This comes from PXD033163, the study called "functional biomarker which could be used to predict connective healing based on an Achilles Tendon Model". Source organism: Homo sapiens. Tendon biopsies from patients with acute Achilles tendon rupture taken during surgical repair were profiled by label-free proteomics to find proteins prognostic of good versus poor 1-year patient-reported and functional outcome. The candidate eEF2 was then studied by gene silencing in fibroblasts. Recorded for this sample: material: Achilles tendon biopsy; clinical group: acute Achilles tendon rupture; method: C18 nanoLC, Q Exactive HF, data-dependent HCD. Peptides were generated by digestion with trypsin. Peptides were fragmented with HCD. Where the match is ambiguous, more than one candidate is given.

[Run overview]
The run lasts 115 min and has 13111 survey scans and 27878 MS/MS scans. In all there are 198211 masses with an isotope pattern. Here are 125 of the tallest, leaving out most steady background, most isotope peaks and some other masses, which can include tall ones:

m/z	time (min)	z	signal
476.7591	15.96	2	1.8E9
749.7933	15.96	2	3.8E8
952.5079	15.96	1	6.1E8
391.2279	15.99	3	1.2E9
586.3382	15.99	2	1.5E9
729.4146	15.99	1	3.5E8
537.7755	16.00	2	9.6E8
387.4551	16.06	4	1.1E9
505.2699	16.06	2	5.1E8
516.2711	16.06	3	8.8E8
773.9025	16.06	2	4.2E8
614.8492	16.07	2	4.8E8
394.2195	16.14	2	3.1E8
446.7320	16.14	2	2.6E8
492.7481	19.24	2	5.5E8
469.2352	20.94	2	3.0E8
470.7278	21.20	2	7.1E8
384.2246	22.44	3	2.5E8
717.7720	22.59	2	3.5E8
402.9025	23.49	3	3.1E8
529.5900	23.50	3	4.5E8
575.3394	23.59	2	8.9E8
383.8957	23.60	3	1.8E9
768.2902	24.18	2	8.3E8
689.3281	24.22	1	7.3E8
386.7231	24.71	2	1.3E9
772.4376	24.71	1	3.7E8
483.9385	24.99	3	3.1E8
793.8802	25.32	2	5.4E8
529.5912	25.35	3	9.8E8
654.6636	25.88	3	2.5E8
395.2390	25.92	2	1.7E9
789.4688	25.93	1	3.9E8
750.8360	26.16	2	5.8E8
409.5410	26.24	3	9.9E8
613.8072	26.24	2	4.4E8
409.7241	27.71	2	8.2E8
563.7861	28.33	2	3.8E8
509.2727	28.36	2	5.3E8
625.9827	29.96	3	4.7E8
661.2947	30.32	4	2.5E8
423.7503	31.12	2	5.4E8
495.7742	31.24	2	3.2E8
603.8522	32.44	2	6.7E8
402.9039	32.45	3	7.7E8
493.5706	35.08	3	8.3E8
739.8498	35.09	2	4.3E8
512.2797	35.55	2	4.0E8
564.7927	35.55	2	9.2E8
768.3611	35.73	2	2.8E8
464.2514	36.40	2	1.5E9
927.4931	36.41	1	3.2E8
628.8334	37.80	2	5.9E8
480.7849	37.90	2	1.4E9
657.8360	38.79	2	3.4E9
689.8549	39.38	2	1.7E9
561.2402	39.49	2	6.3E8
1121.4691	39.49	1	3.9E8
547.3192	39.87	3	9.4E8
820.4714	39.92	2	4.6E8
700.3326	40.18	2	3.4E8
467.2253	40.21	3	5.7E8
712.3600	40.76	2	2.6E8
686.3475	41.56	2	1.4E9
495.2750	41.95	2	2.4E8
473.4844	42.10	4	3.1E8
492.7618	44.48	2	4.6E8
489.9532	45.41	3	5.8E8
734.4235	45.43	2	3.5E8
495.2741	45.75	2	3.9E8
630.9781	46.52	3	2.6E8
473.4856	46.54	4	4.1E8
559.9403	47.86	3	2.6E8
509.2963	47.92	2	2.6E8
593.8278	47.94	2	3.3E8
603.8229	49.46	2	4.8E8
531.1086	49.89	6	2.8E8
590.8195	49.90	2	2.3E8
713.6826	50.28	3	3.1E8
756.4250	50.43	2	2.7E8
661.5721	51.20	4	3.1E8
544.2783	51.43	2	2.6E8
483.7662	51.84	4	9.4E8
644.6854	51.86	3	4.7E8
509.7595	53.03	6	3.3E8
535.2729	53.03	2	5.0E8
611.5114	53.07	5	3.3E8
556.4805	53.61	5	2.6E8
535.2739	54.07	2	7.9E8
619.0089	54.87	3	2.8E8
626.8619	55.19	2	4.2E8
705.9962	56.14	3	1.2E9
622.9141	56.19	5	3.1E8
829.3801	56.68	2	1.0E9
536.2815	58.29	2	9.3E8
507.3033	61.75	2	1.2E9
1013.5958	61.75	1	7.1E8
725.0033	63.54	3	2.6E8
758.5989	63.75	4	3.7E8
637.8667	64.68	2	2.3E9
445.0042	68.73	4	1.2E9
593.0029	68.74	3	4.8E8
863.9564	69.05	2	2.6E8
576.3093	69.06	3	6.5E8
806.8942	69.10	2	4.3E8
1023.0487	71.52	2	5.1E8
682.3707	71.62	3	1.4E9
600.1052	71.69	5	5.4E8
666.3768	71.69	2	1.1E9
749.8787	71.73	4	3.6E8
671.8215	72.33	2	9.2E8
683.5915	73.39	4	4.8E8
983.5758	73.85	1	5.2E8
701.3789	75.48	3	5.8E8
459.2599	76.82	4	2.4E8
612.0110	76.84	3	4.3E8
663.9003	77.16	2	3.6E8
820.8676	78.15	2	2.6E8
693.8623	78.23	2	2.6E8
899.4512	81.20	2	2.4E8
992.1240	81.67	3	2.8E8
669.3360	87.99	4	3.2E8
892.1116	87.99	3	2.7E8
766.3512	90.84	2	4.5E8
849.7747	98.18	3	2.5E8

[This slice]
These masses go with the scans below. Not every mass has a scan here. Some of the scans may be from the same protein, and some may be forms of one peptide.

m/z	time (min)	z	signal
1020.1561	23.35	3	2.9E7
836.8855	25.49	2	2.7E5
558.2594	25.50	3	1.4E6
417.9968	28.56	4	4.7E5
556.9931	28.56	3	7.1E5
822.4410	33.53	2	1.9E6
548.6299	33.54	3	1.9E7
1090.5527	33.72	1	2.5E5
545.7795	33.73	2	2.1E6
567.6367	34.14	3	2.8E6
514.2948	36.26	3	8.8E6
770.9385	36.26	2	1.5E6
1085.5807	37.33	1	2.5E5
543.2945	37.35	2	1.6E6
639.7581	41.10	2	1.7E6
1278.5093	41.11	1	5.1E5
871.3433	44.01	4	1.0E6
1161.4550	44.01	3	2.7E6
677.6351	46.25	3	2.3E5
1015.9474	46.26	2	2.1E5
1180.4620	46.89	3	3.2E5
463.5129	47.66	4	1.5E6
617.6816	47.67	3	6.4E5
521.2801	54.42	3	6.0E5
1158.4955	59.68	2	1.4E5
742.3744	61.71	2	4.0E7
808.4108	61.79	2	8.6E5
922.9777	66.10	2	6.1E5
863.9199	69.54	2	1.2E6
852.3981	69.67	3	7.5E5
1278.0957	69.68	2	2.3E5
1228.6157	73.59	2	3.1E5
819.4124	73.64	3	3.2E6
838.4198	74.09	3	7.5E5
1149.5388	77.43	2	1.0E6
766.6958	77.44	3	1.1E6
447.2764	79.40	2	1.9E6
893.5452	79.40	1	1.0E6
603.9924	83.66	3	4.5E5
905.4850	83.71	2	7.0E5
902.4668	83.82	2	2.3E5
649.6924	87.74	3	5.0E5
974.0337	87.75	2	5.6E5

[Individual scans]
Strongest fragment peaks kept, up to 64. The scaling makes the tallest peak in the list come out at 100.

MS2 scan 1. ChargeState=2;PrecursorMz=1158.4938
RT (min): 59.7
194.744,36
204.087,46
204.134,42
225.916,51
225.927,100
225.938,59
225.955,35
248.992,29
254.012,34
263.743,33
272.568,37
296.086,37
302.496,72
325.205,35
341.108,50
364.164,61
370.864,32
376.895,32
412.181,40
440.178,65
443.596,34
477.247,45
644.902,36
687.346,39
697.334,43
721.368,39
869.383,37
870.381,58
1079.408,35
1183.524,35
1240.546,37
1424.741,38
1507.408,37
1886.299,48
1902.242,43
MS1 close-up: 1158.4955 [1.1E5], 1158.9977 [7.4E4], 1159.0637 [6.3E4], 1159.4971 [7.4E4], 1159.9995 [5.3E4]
Putative peptide: QGD[+57.0215]VTC[+57.0215]VC[+57.0215]GVGWAGDGYIC[+57.0215]GK (20%); [+57.0215]-QGDVTC[+57.0215]VC[+57.0215]GVGWAGDGYIC[+57.0215]GK (20%)
Same sequence; the site is what is uncertain.
Annotated peaks (first sequence):
204.134	y_2
341.108	b_3-NH3
364.164	y_3
440.178	b_4-NH3
477.247	y_4
697.334	y_6
869.383	y_8
1183.524	y_11

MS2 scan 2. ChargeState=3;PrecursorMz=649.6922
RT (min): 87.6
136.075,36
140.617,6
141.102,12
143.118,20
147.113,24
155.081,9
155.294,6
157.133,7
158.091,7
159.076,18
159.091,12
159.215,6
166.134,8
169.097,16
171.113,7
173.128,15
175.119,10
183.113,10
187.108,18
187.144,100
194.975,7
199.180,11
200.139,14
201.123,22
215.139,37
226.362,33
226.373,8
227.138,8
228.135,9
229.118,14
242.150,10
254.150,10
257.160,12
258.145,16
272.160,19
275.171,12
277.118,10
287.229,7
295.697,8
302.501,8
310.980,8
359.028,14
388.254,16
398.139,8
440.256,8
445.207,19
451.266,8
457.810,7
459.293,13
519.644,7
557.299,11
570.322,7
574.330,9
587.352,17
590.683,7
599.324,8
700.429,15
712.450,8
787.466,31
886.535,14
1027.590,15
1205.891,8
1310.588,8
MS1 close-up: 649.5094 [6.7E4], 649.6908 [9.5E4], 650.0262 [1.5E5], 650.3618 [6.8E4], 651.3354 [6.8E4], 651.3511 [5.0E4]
Putative peptide: TILGTMPAFEVSLQALQK (98%)
Annotated peaks:
147.113	y_1
187.144	a_2
215.139	b_2
254.150	int(LGT-H2O)
257.160	y_2-H2O
258.145	y_2-NH3
272.160	int(LGT)
275.171	y_2
388.254	y_3
445.207	int(PAFE)
459.293	y_4
570.322	y_5-NH3
587.352	y_5
599.324	b_6-H2O
700.429	y_6
787.466	y_7
886.535	y_8

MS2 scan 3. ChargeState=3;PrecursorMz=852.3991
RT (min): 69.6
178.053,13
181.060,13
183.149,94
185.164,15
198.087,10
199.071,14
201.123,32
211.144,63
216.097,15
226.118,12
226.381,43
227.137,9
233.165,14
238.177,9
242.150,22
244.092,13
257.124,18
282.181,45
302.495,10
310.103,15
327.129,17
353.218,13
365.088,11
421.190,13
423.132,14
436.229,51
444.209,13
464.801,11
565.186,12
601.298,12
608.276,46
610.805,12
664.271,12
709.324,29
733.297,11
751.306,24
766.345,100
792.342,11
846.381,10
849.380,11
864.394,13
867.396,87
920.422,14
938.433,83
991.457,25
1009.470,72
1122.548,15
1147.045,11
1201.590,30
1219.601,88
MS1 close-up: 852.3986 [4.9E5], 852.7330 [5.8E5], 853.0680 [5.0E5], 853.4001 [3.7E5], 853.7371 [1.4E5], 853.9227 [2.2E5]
Putative peptide: SLQDC[+57.0215]FLQQSEPLAATGTGDFNR (99%)
Annotated peaks:
183.149	int(PL-CO)
198.087	int(QS-H2O)
201.123	b_2
211.144	int(PL)
216.097	int(QS)
242.150	int(LQ)
244.092	int(QD)
257.124	int(QQ)
282.181	int(PLA)
353.218	int(PLAA)
421.190	int(C[+57.0215]FL)
423.132	int(DC[+57.0215]F)
436.229	y_3
444.209	b_4
601.298	y_12-H2O++
608.276	y_5
709.324	y_6
733.297	b_6-H2O
751.306	b_6
766.345	y_7
849.380	y_8-H2O
864.394	b_7
867.396	y_8
920.422	y_9-H2O
938.433	y_9
991.457	y_10-H2O
1009.470	y_10
1122.548	y_11
1201.590	y_12-H2O
1219.601	y_12

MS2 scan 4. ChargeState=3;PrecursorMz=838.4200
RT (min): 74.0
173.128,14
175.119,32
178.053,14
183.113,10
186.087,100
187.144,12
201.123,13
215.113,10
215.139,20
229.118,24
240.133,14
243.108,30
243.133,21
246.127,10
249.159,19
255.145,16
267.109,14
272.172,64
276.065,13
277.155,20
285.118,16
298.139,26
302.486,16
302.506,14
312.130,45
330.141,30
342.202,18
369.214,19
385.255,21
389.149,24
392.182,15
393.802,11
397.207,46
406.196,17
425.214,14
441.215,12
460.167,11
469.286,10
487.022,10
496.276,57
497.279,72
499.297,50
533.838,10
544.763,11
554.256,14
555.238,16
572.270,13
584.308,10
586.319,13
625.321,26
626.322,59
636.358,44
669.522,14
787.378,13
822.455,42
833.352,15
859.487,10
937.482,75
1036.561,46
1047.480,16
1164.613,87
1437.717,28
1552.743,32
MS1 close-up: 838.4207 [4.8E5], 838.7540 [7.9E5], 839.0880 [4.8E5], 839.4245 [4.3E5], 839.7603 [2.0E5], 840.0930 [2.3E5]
Putative peptide: [+57.0215]-GAGSLELYLDC[+57.0215]IQVDSVHNLPR (75%)
Annotated peaks:
173.128	int(SL-CO)
175.119	y_1
183.113	int(SL-H2O)
186.087	b_2
201.123	int(SL)
215.113	a_3
215.139	int(LE-CO)
229.118	int(LD)
243.108	b_3
243.133	int(LE)
249.159	int(LY-CO)
255.145	y_2-NH3
272.172	y_2
276.065	int(DC[+57.0215])
277.155	int(LY)
312.130	b_4-H2O
330.141	b_4
385.255	y_3
389.149	int(LDC[+57.0215])
392.182	int(YLD)
406.196	int(ELY)
425.214	b_5-H2O
499.297	y_4
554.256	b_6-H2O
572.270	b_6
636.358	y_5
822.455	y_7
937.482	y_8
1036.561	y_9
1164.613	y_10
1437.717	y_12
1552.743	y_13

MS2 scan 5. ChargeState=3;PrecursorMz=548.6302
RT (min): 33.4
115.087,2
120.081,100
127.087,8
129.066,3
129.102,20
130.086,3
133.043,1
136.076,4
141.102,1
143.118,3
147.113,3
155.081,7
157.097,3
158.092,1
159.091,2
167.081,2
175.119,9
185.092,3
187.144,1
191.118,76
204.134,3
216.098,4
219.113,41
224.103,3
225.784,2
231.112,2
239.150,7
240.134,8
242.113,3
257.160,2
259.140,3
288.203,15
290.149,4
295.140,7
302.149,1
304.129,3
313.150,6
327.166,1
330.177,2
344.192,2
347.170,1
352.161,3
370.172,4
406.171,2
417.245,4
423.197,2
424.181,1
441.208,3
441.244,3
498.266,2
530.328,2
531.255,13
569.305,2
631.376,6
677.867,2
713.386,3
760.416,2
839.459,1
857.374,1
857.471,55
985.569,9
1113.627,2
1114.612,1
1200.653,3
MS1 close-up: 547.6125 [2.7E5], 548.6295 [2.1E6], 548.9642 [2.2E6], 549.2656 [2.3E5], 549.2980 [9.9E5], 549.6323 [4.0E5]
Putative peptide: AFAGPSQKPETIELR (99%)
Annotated peaks:
120.081	Imm-F
127.087	int(GP-CO)
129.066	int(AG)
155.081	int(GP)
157.097	int(PS-CO)
158.092	y_1-NH3
167.081	int(PS-H2O)
175.119	y_1
185.092	int(PS)
191.118	a_2
216.098	int(SQ)
219.113	b_2
224.103	int(GPS-H2O)
242.113	int(GPS)
257.160	int(QK)
288.203	y_2
290.149	b_3
295.140	int(PSQ-H2O)
313.150	int(PSQ)
344.192	int(SQK)
347.170	b_4
370.172	int(GPSQ)
417.245	y_3
441.244	int(PSQK)
530.328	y_4
531.255	b_6
631.376	y_5
677.867	y_12++
713.386	y_13++
760.416	y_6
839.459	y_7-H2O
857.471	y_7
985.569	y_8
1113.627	y_9
1200.653	y_10

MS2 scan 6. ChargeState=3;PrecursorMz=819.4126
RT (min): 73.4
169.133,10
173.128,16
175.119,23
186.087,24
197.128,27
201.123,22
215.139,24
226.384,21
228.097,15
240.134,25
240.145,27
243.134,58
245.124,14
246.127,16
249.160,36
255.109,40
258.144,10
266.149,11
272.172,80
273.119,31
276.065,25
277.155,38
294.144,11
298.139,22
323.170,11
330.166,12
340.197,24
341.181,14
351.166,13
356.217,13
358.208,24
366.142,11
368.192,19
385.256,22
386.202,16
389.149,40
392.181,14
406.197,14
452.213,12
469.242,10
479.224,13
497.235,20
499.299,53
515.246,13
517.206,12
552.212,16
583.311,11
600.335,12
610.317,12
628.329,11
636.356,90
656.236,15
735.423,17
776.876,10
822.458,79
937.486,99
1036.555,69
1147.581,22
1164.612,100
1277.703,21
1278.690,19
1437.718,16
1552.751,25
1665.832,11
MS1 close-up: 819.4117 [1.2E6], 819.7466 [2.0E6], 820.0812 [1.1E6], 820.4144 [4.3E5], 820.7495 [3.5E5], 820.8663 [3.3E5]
Putative peptide: GAGSLELYLDC[+57.0215]IQVDSVHNLPR (99%)
Annotated peaks:
173.128	int(SL-CO)
175.119	y_1
186.087	b_3
201.123	int(SL)
215.139	int(LE-CO)
240.134	int(GSL-H2O)
243.134	int(LE)
245.124	a_4
249.160	int(LY-CO)
255.109	b_4-H2O
258.144	int(GSL)
272.172	y_2
273.119	b_4
276.065	int(DC[+57.0215])
277.155	int(LY)
330.166	int(SLE)
356.217	int(LEL)
358.208	a_5
368.192	b_5-H2O
385.256	y_3
386.202	b_5
389.149	int(LDC[+57.0215])
392.181	int(YLD)
406.197	int(ELY)
469.242	y_8++
497.235	b_6-H2O
499.299	y_4
515.246	b_6
517.206	int(DC[+57.0215]IQ)
552.212	int(YLDC[+57.0215])
600.335	a_7
610.317	b_7-H2O
628.329	b_7
636.356	y_5
735.423	y_6
776.876	y_13++
822.458	y_7
937.486	y_8
1036.555	y_9
1147.581	y_10-NH3
1164.612	y_10
1277.703	y_11
1437.718	y_12
1552.751	y_13
1665.832	y_14

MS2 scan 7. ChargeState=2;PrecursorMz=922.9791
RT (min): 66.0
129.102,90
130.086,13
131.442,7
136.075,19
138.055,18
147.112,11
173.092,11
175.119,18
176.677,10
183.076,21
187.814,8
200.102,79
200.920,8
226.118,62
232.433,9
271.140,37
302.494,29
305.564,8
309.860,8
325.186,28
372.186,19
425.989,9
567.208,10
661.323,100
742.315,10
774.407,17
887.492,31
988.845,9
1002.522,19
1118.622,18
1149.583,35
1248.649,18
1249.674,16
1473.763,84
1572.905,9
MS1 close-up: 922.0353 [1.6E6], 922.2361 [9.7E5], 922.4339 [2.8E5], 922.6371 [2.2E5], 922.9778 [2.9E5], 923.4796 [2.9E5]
Putative peptide: AQATPQVFDLLPSSSQR (99%)
Annotated peaks:
173.092	int(AT)
175.119	y_1
183.076	b_2-NH3
200.102	b_2
226.118	int(PQ)
271.140	b_3
325.186	int(PQV)
372.186	b_4
661.323	y_6
774.407	y_7
887.492	y_8
1002.522	y_9
1149.583	y_10
1248.649	y_11
1473.763	y_13

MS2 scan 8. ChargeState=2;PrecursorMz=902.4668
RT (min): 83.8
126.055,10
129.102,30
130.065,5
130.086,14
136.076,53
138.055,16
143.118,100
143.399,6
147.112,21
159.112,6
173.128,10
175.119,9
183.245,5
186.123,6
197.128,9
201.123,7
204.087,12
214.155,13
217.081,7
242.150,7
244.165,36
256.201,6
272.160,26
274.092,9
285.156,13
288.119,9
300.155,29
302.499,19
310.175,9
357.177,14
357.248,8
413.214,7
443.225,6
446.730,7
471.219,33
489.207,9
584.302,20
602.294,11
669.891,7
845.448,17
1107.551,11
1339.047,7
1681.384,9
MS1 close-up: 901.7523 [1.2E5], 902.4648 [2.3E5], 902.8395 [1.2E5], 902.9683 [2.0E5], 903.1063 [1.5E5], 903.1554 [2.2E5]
Putative peptide: [+57.0215]-IEGNLIFDPNNYLPK (75%)
Annotated peaks:
129.102	y_1-H2O
130.086	y_1-NH3
136.076	Imm-Y
143.118	a_1
147.112	y_1
244.165	y_2
272.160	a_2
285.156	int(GNL)
300.155	b_2
357.177	b_3
357.248	y_3
443.225	a_4
471.219	b_4
489.207	int(PNNY)
584.302	b_5
602.294	int(PNNYL)
845.448	y_7
1107.551	y_9

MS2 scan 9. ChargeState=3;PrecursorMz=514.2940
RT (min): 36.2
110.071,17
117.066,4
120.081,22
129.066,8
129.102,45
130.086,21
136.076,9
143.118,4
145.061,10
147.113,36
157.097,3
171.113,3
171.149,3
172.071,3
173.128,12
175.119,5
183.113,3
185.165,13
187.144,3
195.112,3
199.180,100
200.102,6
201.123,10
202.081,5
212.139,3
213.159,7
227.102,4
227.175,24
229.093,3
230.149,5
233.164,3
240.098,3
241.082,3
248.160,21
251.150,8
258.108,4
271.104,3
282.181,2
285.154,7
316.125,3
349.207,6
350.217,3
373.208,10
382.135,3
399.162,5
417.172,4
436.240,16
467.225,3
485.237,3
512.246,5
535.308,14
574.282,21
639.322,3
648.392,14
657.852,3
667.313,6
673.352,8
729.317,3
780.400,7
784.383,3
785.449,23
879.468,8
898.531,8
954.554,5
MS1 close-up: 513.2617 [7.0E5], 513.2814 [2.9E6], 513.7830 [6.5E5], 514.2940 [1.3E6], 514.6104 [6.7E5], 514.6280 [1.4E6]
Putative peptide: LLSGGNTLHLVSTTK (99%)
Annotated peaks:
110.071	Imm-H
117.066	int(SG-CO)
129.102	y_1-H2O
130.086	y_1-NH3
145.061	int(SG)
147.113	y_1
172.071	int(GN)
173.128	int(LS-CO)
183.113	int(LS-H2O)
185.165	int(LV-CO)
199.180	a_2
201.123	int(LS)
202.081	int(SGG)
213.159	int(LV)
227.175	b_2
229.093	int(GGN)
230.149	y_2-H2O
248.160	y_2
251.150	int(LH)
316.125	int(SGGN)
349.207	y_3
350.217	int(HLV)
436.240	y_4
535.308	y_5
648.392	y_6
657.852	y_13++
785.449	y_7
898.531	y_8

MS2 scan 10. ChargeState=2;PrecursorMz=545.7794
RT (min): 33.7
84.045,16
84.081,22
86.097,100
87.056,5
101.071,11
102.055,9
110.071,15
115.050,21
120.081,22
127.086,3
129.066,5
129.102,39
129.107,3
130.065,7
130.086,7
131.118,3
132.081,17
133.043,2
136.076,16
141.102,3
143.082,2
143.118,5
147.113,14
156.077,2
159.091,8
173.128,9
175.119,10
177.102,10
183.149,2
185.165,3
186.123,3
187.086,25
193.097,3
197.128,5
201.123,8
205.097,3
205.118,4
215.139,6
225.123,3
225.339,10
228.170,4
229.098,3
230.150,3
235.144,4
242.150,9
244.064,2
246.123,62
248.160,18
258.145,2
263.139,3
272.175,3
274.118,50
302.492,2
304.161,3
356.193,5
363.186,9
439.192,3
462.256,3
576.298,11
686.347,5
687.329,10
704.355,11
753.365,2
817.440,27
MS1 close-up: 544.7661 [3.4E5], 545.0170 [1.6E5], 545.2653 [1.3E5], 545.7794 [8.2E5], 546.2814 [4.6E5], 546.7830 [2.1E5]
Putative peptide: SWIQNVDTK (99%)
Annotated peaks:
84.045	Imm-Q-NH3
84.081	Imm-K-NH3
86.097	Imm-L/I
87.056	Imm-N
101.071	Imm-Q
129.102	y_1-H2O
130.086	y_1-NH3
147.113	y_1
159.091	Imm-W
230.150	y_2-H2O
242.150	int(IQ)
246.123	a_2
248.160	y_2
274.118	b_2
356.193	int(IQN)
363.186	y_3
462.256	y_4
576.298	y_5
686.347	y_6-H2O
687.329	y_6-NH3
704.355	y_6
817.440	y_7

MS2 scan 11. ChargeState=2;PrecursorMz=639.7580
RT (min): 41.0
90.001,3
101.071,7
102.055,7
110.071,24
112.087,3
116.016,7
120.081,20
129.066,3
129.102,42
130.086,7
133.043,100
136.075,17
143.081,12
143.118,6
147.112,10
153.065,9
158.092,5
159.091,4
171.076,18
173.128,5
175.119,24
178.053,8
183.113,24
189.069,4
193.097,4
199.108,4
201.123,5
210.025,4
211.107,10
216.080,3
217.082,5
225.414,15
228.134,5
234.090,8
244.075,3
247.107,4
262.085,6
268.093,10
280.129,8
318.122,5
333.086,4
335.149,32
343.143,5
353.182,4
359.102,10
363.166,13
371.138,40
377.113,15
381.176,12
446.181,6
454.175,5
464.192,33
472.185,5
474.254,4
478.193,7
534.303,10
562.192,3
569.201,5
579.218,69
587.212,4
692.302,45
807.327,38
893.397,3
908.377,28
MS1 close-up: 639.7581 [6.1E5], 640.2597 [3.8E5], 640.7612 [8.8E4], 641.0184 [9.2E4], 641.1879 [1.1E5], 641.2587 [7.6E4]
Putative peptide: [-17.0265]-QVC[+57.0215]TDIDEC[+57.0215]R (99%)
Annotated peaks:
101.071	Imm-Q
102.055	Imm-E
112.087	Imm-R-NH3
133.043	Imm-C(cam)
158.092	y_1-NH3
175.119	y_1
183.113	a_2
193.097	b_2-H2O
211.107	b_2
217.082	int(TD)
234.090	int(C[+57.0215]T-CO)
244.075	int(C[+57.0215]T-H2O)
262.085	int(C[+57.0215]T)
318.122	y_2-NH3
335.149	y_2
343.143	a_3
359.102	int(C[+57.0215]TD-H2O)
371.138	b_3
377.113	int(C[+57.0215]TD)
446.181	y_3-H2O
454.175	b_4-H2O
464.192	y_3
472.185	b_4
562.192	y_4-NH3
569.201	b_5-H2O
579.218	y_4
587.212	b_5
692.302	y_5
807.327	y_6
908.377	y_7

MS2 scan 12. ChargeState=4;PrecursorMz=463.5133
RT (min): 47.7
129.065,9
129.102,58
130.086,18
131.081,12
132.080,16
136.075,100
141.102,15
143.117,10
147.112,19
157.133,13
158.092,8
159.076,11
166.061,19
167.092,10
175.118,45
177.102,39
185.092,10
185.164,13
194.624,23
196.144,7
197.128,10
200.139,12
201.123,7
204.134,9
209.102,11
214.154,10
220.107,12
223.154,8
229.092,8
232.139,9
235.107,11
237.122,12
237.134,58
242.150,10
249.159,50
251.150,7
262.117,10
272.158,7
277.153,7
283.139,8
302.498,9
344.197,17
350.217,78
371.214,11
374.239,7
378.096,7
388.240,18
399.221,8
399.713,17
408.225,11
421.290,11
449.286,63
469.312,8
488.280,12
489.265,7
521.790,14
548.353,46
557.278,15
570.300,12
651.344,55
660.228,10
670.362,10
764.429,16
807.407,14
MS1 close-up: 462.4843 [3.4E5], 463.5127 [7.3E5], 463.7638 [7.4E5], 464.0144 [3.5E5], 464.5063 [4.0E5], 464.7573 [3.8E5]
Putative peptide: VHLVVFNNLQLADGRR (99%)
Annotated peaks:
130.086	y_3+++
158.092	y_1-NH3
175.118	y_1
194.624	y_3++
237.134	b_2
344.197	y_6++
350.217	b_3
371.214	y_3-NH3
388.240	y_3
399.221	y_7-H2O++
399.713	y_7-NH3++
408.225	y_7++
421.290	a_4
449.286	b_4
521.790	y_9++
548.353	b_5
557.278	y_5-NH3
570.300	y_10-NH3++
670.362	y_6-NH3

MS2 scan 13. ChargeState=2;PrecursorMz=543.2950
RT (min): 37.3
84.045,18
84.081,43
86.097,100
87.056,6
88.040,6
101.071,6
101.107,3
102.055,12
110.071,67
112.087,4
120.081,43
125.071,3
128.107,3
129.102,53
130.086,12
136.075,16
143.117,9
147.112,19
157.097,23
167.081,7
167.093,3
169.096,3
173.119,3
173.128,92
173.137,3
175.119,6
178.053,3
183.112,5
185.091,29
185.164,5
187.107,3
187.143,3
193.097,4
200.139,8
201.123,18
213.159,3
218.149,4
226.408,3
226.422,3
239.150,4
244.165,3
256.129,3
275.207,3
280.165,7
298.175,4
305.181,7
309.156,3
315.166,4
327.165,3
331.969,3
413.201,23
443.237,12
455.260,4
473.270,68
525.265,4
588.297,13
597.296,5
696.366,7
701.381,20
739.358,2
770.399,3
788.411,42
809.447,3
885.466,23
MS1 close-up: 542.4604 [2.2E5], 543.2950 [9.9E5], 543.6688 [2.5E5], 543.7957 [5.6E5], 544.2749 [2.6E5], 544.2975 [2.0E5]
Putative peptide: SLPSLDPASAK (99%)
Annotated peaks:
84.081	Imm-K-NH3
86.097	Imm-L/I
88.040	Imm-D
101.107	Imm-K
129.102	y_1-H2O
130.086	y_1-NH3
147.112	y_1
157.097	int(PS-CO)
167.081	int(PS-H2O)
169.096	int(PA)
173.128	a_2
183.112	b_2-H2O
185.091	int(PS)
200.139	y_2-H2O
201.123	b_2
218.149	y_2
256.129	int(PAS)
280.165	b_3-H2O
298.175	b_3
305.181	y_3
327.165	int(PASA)
413.201	int(PSLD)
443.237	y_9++
455.260	y_5-H2O
473.270	y_5
588.297	y_6
701.381	y_7
770.399	y_8-H2O
788.411	y_8
885.466	y_9

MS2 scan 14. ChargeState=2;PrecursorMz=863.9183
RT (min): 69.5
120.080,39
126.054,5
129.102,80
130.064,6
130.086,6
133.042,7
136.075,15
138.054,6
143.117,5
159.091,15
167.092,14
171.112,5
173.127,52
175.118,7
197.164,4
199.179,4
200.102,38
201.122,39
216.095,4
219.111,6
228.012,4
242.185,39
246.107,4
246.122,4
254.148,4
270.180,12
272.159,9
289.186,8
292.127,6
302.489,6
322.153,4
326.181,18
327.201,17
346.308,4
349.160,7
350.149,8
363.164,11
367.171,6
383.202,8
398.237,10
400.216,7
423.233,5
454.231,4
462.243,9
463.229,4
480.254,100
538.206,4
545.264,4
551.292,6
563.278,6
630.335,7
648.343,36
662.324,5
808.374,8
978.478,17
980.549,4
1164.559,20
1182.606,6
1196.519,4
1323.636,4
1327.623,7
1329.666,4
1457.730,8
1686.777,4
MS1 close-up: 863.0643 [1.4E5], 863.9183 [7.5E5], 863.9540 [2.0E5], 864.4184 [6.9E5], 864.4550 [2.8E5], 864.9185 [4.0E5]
Putative peptide: SIAQYWLGC[+57.0215]PAPGH[+57.0215]L (75%)
Annotated peaks:
133.042	Imm-C(cam)
136.075	Imm-Y
143.117	int(LG-CO)
159.091	Imm-W
171.112	int(LG)
173.127	a_2
200.102	int(AQ)
201.122	b_2
254.148	b_3-H2O
272.159	b_3
292.127	int(QY)
322.153	int(YW-CO)
326.181	y_2
349.160	int(PGH[+57.0215])
350.149	int(YW)
363.164	int(AQY)
383.202	y_3
400.216	b_4
462.243	y_4-H2O
463.229	int(YWL)
480.254	y_4
545.264	b_5-H2O
551.292	y_5
563.278	b_5
648.343	y_6
808.374	y_7
978.478	y_9
1164.559	y_10
1327.623	y_11

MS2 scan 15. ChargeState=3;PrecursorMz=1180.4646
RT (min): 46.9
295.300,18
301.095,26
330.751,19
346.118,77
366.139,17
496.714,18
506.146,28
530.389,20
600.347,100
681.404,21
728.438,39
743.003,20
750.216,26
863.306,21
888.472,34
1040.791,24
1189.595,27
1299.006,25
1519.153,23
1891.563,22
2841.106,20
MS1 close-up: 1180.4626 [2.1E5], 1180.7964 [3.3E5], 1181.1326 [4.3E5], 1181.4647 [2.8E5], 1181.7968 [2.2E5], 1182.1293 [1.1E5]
Putative peptide: [+57.0215]-C[+57.0215]QC[+57.0215]DELC[+57.0215]SYYQSC[+57.0215]C[+57.0215]TDYTAEC[+57.0215]KPQVTR (40%)
Annotated peaks:
346.118	b_2
506.146	b_3
600.347	y_5
728.438	y_6
750.216	b_5
863.306	b_6
888.472	y_7
1189.595	y_10

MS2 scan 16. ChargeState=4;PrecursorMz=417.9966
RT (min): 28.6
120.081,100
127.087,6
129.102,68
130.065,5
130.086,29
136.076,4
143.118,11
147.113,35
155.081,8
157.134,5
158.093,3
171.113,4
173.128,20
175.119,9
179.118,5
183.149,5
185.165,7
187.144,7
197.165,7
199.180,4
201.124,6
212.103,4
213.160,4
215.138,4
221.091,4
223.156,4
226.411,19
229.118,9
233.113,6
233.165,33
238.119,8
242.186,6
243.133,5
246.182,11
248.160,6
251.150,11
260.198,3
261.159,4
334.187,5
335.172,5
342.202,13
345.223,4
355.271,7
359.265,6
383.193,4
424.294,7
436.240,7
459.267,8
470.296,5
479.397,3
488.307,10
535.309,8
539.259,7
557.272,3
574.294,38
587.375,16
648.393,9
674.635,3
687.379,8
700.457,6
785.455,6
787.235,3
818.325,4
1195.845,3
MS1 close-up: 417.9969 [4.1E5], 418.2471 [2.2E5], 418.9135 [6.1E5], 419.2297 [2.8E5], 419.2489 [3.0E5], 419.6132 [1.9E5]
Against scan 9, this peptide measures about 128.10 Da heavier. Recurring here: that scan's y_1, y_2, y_4, y_5, y_6 and y_7. Moved by the same mass: scan 9's b_2 to 355.271 (b_3 here).
Putative peptide: KLLSGGNTLHLVSTTK (99%)
Annotated peaks:
129.102	y_1-H2O
130.086	y_1-NH3
147.113	y_1
242.186	b_2
248.160	y_2
355.271	b_3
424.294	b_4-H2O
436.240	y_4
535.309	y_5
648.393	y_6
785.455	y_7

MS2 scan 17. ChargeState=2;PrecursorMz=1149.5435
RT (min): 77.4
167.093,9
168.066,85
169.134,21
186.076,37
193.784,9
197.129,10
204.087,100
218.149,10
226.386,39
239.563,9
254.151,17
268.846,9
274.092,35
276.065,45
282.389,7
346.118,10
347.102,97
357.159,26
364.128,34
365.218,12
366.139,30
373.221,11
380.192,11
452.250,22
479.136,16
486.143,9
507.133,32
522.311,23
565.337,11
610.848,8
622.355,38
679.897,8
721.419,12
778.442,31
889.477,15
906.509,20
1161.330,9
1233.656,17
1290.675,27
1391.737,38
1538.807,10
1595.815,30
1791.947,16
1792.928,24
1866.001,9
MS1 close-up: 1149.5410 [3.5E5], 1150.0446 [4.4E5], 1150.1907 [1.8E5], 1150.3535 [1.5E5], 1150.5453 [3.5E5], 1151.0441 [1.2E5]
Putative peptide: C[+57.0215]DAC[+57.0215]PVGFTGPMVQGVGISFAK (99%)
Annotated peaks:
169.134	int(PV-CO)
197.129	int(PV)
218.149	y_2
254.151	int(PVG)
276.065	b_2
347.102	b_3
357.159	int(C[+57.0215]PV)
365.218	y_3
452.250	y_4
479.136	a_4
507.133	b_4
565.337	y_5
622.355	y_6
721.419	y_7
778.442	y_8
889.477	y_9-NH3
906.509	y_9
1233.656	y_12
1290.675	y_13
1391.737	y_14
1538.807	y_15
1595.815	y_16
1791.947	y_18

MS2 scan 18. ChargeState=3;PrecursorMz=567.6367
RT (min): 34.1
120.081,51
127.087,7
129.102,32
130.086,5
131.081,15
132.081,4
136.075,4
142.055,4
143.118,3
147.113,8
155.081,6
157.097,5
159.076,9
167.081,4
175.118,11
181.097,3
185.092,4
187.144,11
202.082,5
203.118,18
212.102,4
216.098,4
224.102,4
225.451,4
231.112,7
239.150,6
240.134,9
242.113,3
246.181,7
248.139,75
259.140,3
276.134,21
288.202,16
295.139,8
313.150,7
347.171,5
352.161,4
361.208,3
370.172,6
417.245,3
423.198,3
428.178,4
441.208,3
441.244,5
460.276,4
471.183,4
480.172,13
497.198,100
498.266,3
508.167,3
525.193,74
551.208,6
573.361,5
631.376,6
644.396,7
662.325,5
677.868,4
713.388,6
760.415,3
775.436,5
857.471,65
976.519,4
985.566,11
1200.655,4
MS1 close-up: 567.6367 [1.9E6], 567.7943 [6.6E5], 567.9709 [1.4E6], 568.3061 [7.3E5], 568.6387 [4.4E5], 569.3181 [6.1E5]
Relative to scan 5, this peptide measures about 57.02 Da heavier. Shared peaks include scan 5's y_3, y_5, y_6, y_7, y_8, y_10, y_12++ and y_13++. Shifted by that mass: that scan's b_2 to 276.134, b_3 to 347.171.
Putative peptide: [+57.0215]-AFAGPSQKPETIELR (70%)
Annotated peaks:
120.081	Imm-F
175.118	y_1
224.102	int(GPS-H2O)
242.113	int(GPS)
248.139	a_2
276.134	b_2
288.202	y_2
295.139	int(PSQ-H2O)
313.150	int(PSQ)
347.171	b_3
370.172	int(GPSQ)
417.245	y_3
441.244	int(PSQK)
631.376	y_5
677.868	y_12++
713.388	y_13++
760.415	y_6
857.471	y_7
985.566	y_8
1200.655	y_10

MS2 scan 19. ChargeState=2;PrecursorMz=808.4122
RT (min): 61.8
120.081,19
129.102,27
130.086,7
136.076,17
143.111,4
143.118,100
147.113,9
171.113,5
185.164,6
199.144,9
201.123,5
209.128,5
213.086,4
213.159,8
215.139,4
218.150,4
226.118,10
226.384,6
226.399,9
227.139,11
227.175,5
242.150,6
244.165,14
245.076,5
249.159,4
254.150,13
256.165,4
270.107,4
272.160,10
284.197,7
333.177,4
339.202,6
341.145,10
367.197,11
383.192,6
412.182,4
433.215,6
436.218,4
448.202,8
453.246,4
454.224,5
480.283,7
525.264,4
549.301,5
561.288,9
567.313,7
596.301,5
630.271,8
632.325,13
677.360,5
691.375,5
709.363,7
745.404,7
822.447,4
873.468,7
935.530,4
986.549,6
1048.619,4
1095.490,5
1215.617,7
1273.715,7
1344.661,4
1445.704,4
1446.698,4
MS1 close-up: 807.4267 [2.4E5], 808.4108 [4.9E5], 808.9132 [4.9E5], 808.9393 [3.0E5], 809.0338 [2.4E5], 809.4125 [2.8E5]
Putative peptide: [+57.0215]-ITENDIQIALDDAK (90%)
Annotated peaks:
129.102	y_1-H2O
130.086	y_1-NH3
143.118	a_1
147.113	y_1
171.113	b_1
201.123	y_2-NH3
218.150	y_2
242.150	int(IQ)
244.165	a_2
254.150	b_2-H2O
272.160	b_2
333.177	y_3
383.192	b_3-H2O
448.202	y_4
561.288	y_5
630.271	b_5
632.325	y_6
745.404	y_7
873.468	y_8
986.549	y_9
1215.617	y_11
1344.661	y_12
1445.704	y_13
1446.698	y_13 iso1

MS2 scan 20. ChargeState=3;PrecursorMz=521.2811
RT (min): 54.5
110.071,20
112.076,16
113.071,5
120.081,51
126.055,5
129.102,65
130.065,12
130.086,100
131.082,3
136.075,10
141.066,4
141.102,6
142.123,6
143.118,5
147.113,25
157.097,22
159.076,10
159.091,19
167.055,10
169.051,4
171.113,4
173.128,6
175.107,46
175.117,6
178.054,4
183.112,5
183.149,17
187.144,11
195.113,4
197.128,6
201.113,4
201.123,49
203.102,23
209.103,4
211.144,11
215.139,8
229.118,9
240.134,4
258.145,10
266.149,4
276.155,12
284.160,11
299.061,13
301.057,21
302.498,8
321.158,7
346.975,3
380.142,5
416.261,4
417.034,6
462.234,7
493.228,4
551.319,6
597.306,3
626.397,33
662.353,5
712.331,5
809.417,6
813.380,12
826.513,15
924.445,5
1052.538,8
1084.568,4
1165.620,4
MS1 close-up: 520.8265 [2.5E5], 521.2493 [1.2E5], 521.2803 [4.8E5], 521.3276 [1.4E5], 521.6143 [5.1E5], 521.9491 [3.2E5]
Putative peptide: TTPPLKDFSLWEK (99%)
Annotated peaks:
120.081	Imm-F
129.102	y_1-H2O
130.086	y_1-NH3
147.113	y_1
159.091	Imm-W
175.107	a_2
203.102	b_2
258.145	y_2-H2O
276.155	y_2
462.234	y_3
551.319	int(PPLKD)
662.353	y_5
809.417	y_6
924.445	y_7
1052.538	y_8
1165.620	y_9

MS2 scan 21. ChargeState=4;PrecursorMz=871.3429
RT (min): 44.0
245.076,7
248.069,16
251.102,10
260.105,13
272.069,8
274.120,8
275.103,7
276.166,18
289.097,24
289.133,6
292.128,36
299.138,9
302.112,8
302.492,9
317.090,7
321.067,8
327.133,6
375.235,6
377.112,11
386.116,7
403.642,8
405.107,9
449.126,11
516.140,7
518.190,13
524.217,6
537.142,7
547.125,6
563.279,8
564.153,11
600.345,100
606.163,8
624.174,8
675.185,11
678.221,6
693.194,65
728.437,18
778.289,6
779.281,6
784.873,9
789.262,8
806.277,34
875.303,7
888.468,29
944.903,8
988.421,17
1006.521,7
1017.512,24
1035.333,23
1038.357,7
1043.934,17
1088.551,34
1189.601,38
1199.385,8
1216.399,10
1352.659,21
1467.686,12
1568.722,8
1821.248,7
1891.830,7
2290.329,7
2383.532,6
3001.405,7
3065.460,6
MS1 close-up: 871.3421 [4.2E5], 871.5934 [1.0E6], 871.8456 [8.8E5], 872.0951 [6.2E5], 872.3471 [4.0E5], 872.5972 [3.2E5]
Putative peptide: C[+57.0215]QC[+57.0215]DELC[+57.0215]SYYQSC[+57.0215]C[+57.0215]TDYTAEC[+57.0215]KPQVTR (99%)
Annotated peaks:
245.076	int(DE)
248.069	int(C[+57.0215]S)
251.102	int(SY)
272.069	b_2-NH3
274.120	int(LC[+57.0215])
276.166	y_2
289.097	b_2
289.133	int(C[+57.0215]K)
292.128	int(YQ)
299.138	int(YY-CO)
321.067	int(C[+57.0215]C[+57.0215])
327.133	int(YY)
375.235	y_3
377.112	int(C[+57.0215]TD)
405.107	int(C[+57.0215]DE)
449.126	b_3
518.190	int(C[+57.0215]DEL)
524.217	int(LC[+57.0215]SY)
537.142	int(C[+57.0215]C[+57.0215]TD)
547.125	b_4-NH3
564.153	b_4
600.345	y_5
675.185	b_5-H2O
693.194	b_5
728.437	y_6
778.289	a_6
784.873	y_13++
789.262	b_6-NH3
806.277	b_6
888.468	y_7
944.903	y_15++
988.421	y_16++
1017.512	y_8
1035.333	b_8-H2O
1043.934	y_17-NH3++
1088.551	y_9
1189.601	y_10
1199.385	b_9-NH3
1216.399	b_9
1352.659	y_11
1467.686	y_12
1568.722	y_13

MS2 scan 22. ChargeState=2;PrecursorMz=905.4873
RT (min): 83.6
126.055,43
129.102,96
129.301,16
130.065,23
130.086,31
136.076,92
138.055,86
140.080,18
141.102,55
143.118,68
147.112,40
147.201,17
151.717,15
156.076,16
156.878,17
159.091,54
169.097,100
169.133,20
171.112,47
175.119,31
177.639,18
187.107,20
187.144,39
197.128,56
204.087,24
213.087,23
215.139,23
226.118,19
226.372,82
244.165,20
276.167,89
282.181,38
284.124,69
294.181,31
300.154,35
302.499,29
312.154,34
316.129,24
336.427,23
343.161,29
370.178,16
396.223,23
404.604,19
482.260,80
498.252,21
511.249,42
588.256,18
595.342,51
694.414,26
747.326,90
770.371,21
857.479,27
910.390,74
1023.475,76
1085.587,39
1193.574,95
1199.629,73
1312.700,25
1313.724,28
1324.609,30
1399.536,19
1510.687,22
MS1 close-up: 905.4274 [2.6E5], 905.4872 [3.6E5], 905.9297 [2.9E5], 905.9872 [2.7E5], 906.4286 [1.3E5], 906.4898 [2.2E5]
Putative peptide: LTDPALNDLYVISTFK (99%)
Annotated peaks:
129.102	y_1-H2O
130.086	y_1-NH3
136.076	Imm-Y
147.112	y_1
187.144	a_2
197.128	b_2-H2O
215.139	b_2
282.181	int(PAL)
284.124	int(DPA)
294.181	y_2
312.154	b_3-H2O
343.161	int(LND)
396.223	int(PALN)
482.260	y_4
498.252	b_5
511.249	int(PALND)
595.342	y_5
694.414	y_6
857.479	y_7
1085.587	y_9
1199.629	y_10
1312.700	y_11

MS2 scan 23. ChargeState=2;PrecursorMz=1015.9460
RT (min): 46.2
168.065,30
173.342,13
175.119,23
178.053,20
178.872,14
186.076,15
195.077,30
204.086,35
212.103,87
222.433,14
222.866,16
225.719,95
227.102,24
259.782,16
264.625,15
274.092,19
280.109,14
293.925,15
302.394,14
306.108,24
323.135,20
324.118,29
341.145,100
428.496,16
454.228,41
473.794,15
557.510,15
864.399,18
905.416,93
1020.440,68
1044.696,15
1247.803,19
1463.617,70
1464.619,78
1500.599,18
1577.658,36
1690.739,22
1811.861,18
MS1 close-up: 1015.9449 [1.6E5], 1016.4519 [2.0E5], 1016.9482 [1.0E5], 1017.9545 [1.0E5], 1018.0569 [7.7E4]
Putative peptide: NPELNPC[+57.0215]SVN[+0.9840]AQC[+57.0215]IEER (90%)
Annotated peaks:
175.119	y_1
195.077	b_2-NH3
212.103	b_2
227.102	int(PE)
323.135	b_3-H2O
324.118	b_3-NH3
341.145	b_3
454.228	b_4
905.416	y_7
1020.440	y_8
1463.617	y_12
1464.619	y_12 iso1
1577.658	y_13
1690.739	y_14

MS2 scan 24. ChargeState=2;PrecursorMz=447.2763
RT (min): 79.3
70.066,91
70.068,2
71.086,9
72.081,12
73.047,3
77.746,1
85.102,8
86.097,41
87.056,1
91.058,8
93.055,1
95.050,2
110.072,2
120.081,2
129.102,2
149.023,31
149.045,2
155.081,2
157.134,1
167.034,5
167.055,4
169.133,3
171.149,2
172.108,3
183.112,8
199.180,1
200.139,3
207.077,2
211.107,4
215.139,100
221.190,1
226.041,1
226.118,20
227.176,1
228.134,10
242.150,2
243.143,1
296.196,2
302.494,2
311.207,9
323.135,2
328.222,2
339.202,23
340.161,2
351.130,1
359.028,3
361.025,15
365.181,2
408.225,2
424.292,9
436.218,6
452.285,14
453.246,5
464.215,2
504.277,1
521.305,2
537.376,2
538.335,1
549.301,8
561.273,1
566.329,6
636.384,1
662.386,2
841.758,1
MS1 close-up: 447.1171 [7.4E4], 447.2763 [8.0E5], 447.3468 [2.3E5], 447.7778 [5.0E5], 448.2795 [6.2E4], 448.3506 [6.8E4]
Putative peptide: LNPGALLPV (95%)
Annotated peaks:
70.066	Imm-P
72.081	Imm-V
86.097	Imm-L/I
87.056	Imm-N
155.081	int(PG)
199.180	int(LL-CO)
200.139	a_2
211.107	b_2-NH3
215.139	y_2
226.118	int(PGA)
227.176	int(LL)
228.134	b_2
242.150	int(GAL)
328.222	y_3
339.202	int(PGAL)
340.161	int(NPGA)
365.181	b_4-NH3
436.218	b_5-NH3
452.285	int(PGALL)
453.246	b_5
538.335	a_6
549.301	b_6-NH3
566.329	b_6
662.386	b_7-NH3

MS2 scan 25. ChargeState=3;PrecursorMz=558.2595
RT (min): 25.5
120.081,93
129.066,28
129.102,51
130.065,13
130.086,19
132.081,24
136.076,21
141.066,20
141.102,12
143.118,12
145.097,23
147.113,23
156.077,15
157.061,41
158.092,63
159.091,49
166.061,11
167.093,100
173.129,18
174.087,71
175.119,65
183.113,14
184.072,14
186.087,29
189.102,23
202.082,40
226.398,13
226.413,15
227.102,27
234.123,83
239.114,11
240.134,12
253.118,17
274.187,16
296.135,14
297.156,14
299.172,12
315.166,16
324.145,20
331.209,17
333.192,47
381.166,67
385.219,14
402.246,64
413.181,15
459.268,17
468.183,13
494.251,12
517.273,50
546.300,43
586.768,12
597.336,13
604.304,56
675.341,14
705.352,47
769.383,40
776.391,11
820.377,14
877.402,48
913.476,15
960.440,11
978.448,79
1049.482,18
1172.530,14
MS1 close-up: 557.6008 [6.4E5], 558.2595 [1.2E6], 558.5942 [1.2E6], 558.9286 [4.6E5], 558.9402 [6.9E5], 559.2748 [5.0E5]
Putative peptide: NSLWH[+57.0215]TGDTSDQVR (90%)
Annotated peaks:
158.092	y_1-NH3
159.091	Imm-W
174.087	a_2
175.119	y_1
184.072	b_2-H2O
202.082	b_2
274.187	y_2
297.156	b_3-H2O
315.166	b_3
385.219	y_3-NH3
402.246	y_3
468.183	int(H[+57.0215]TGD)
494.251	int(LWH[+57.0215])
517.273	y_4
586.768	y_10++
604.304	y_5
705.352	y_6
820.377	y_7
877.402	y_8
960.440	y_9-H2O
978.448	y_9
1172.530	y_10

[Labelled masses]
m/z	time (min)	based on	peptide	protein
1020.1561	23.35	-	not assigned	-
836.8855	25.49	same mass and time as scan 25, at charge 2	NSLWH[+57.0215]TGDTSDQVR	THBS4
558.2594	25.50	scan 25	NSLWH[+57.0215]TGDTSDQVR	THBS4
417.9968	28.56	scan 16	KLLSGGNTLHLVSTTK	APOB
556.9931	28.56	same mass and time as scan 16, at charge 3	KLLSGGNTLHLVSTTK	APOB
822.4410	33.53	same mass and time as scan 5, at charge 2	AFAGPSQKPETIELR	THBS4
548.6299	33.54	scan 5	AFAGPSQKPETIELR	THBS4
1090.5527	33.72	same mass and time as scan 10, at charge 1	SWIQNVDTK	APOB
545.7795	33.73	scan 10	SWIQNVDTK	APOB
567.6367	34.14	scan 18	[+57.0215]-AFAGPSQKPETIELR (uncertain)	THBS4, if the peptide is right
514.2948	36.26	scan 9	LLSGGNTLHLVSTTK	APOB
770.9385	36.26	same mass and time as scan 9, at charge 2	LLSGGNTLHLVSTTK	APOB
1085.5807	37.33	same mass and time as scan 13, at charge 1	SLPSLDPASAK	APOB
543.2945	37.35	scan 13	SLPSLDPASAK	APOB
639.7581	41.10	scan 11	[-17.0265]-QVC[+57.0215]TDIDEC[+57.0215]R	THBS4
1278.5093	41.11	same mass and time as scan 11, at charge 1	[-17.0265]-QVC[+57.0215]TDIDEC[+57.0215]R	THBS4
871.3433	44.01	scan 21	C[+57.0215]QC[+57.0215]DELC[+57.0215]SYYQSC[+57.0215]C[+57.0215]TDYTAEC[+57.0215]KPQVTR	VTN
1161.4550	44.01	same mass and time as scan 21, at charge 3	C[+57.0215]QC[+57.0215]DELC[+57.0215]SYYQSC[+57.0215]C[+57.0215]TDYTAEC[+57.0215]KPQVTR	VTN
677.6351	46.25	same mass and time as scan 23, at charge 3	NPELNPC[+57.0215]SVN[+0.9840]AQC[+57.0215]IEER	THBS4
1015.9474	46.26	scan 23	NPELNPC[+57.0215]SVN[+0.9840]AQC[+57.0215]IEER	THBS4
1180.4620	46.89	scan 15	[+57.0215]-C[+57.0215]QC[+57.0215]DELC[+57.0215]SYYQSC[+57.0215]C[+57.0215]TDYTAEC[+57.0215]KPQVTR (only a guess)	VTN, if the peptide is right
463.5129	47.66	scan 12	VHLVVFNNLQLADGRR	THBS4
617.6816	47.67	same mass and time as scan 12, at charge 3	VHLVVFNNLQLADGRR	THBS4
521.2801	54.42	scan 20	TTPPLKDFSLWEK	APOB
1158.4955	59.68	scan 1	QGD[+57.0215]VTC[+57.0215]VC[+57.0215]GVGWAGDGYIC[+57.0215]GK (only a guess)	THBS4, if the peptide is right
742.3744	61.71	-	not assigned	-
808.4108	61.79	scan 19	[+57.0215]-ITENDIQIALDDAK	APOB
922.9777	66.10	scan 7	AQATPQVFDLLPSSSQR	THBS4
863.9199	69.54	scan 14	SIAQYWLGC[+57.0215]PAPGH[+57.0215]L (uncertain)	VTN, if the peptide is right
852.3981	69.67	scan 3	SLQDC[+57.0215]FLQQSEPLAATGTGDFNR	THBS4
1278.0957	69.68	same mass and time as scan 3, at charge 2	SLQDC[+57.0215]FLQQSEPLAATGTGDFNR	THBS4
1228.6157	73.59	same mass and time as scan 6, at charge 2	GAGSLELYLDC[+57.0215]IQVDSVHNLPR	THBS4
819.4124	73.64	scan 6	GAGSLELYLDC[+57.0215]IQVDSVHNLPR	THBS4
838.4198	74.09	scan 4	[+57.0215]-GAGSLELYLDC[+57.0215]IQVDSVHNLPR (uncertain)	THBS4, if the peptide is right
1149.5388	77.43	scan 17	C[+57.0215]DAC[+57.0215]PVGFTGPMVQGVGISFAK	THBS4
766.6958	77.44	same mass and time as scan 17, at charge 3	C[+57.0215]DAC[+57.0215]PVGFTGPMVQGVGISFAK	THBS4
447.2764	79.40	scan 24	LNPGALLPV	THBS4
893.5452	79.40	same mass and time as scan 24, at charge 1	LNPGALLPV	THBS4
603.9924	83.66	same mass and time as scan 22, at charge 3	LTDPALNDLYVISTFK	THBS4
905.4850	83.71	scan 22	LTDPALNDLYVISTFK	THBS4
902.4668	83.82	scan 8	[+57.0215]-IEGNLIFDPNNYLPK (uncertain)	APOB, if the peptide is right
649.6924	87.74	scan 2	TILGTMPAFEVSLQALQK	APOB
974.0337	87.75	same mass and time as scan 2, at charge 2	TILGTMPAFEVSLQALQK	APOB

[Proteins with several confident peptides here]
- Scans 2, 9, 10, 13, 16, 19 and 20: 7 peptides of Apolipoprotein B-100 (APOB, P04114). These scans cover residues 644-654, 934-949, 2151-2164, 2247-2255, 2592-2609 and 3143-3155 of its 4563 residues. Scan 8 may belong here too.
- Scans 3, 5, 6, 7, 11, 12, 17, 22, 23, 24 and 25: 11 peptides of Thrombospondin-4 (THBS4, P35443). These scans cover residues 24-65, 109-124, 137-173, 199-221, 350-371, 375-384, 426-442 and 851-864 of its 961 residues. Scans 1, 4 and 18 may belong here too.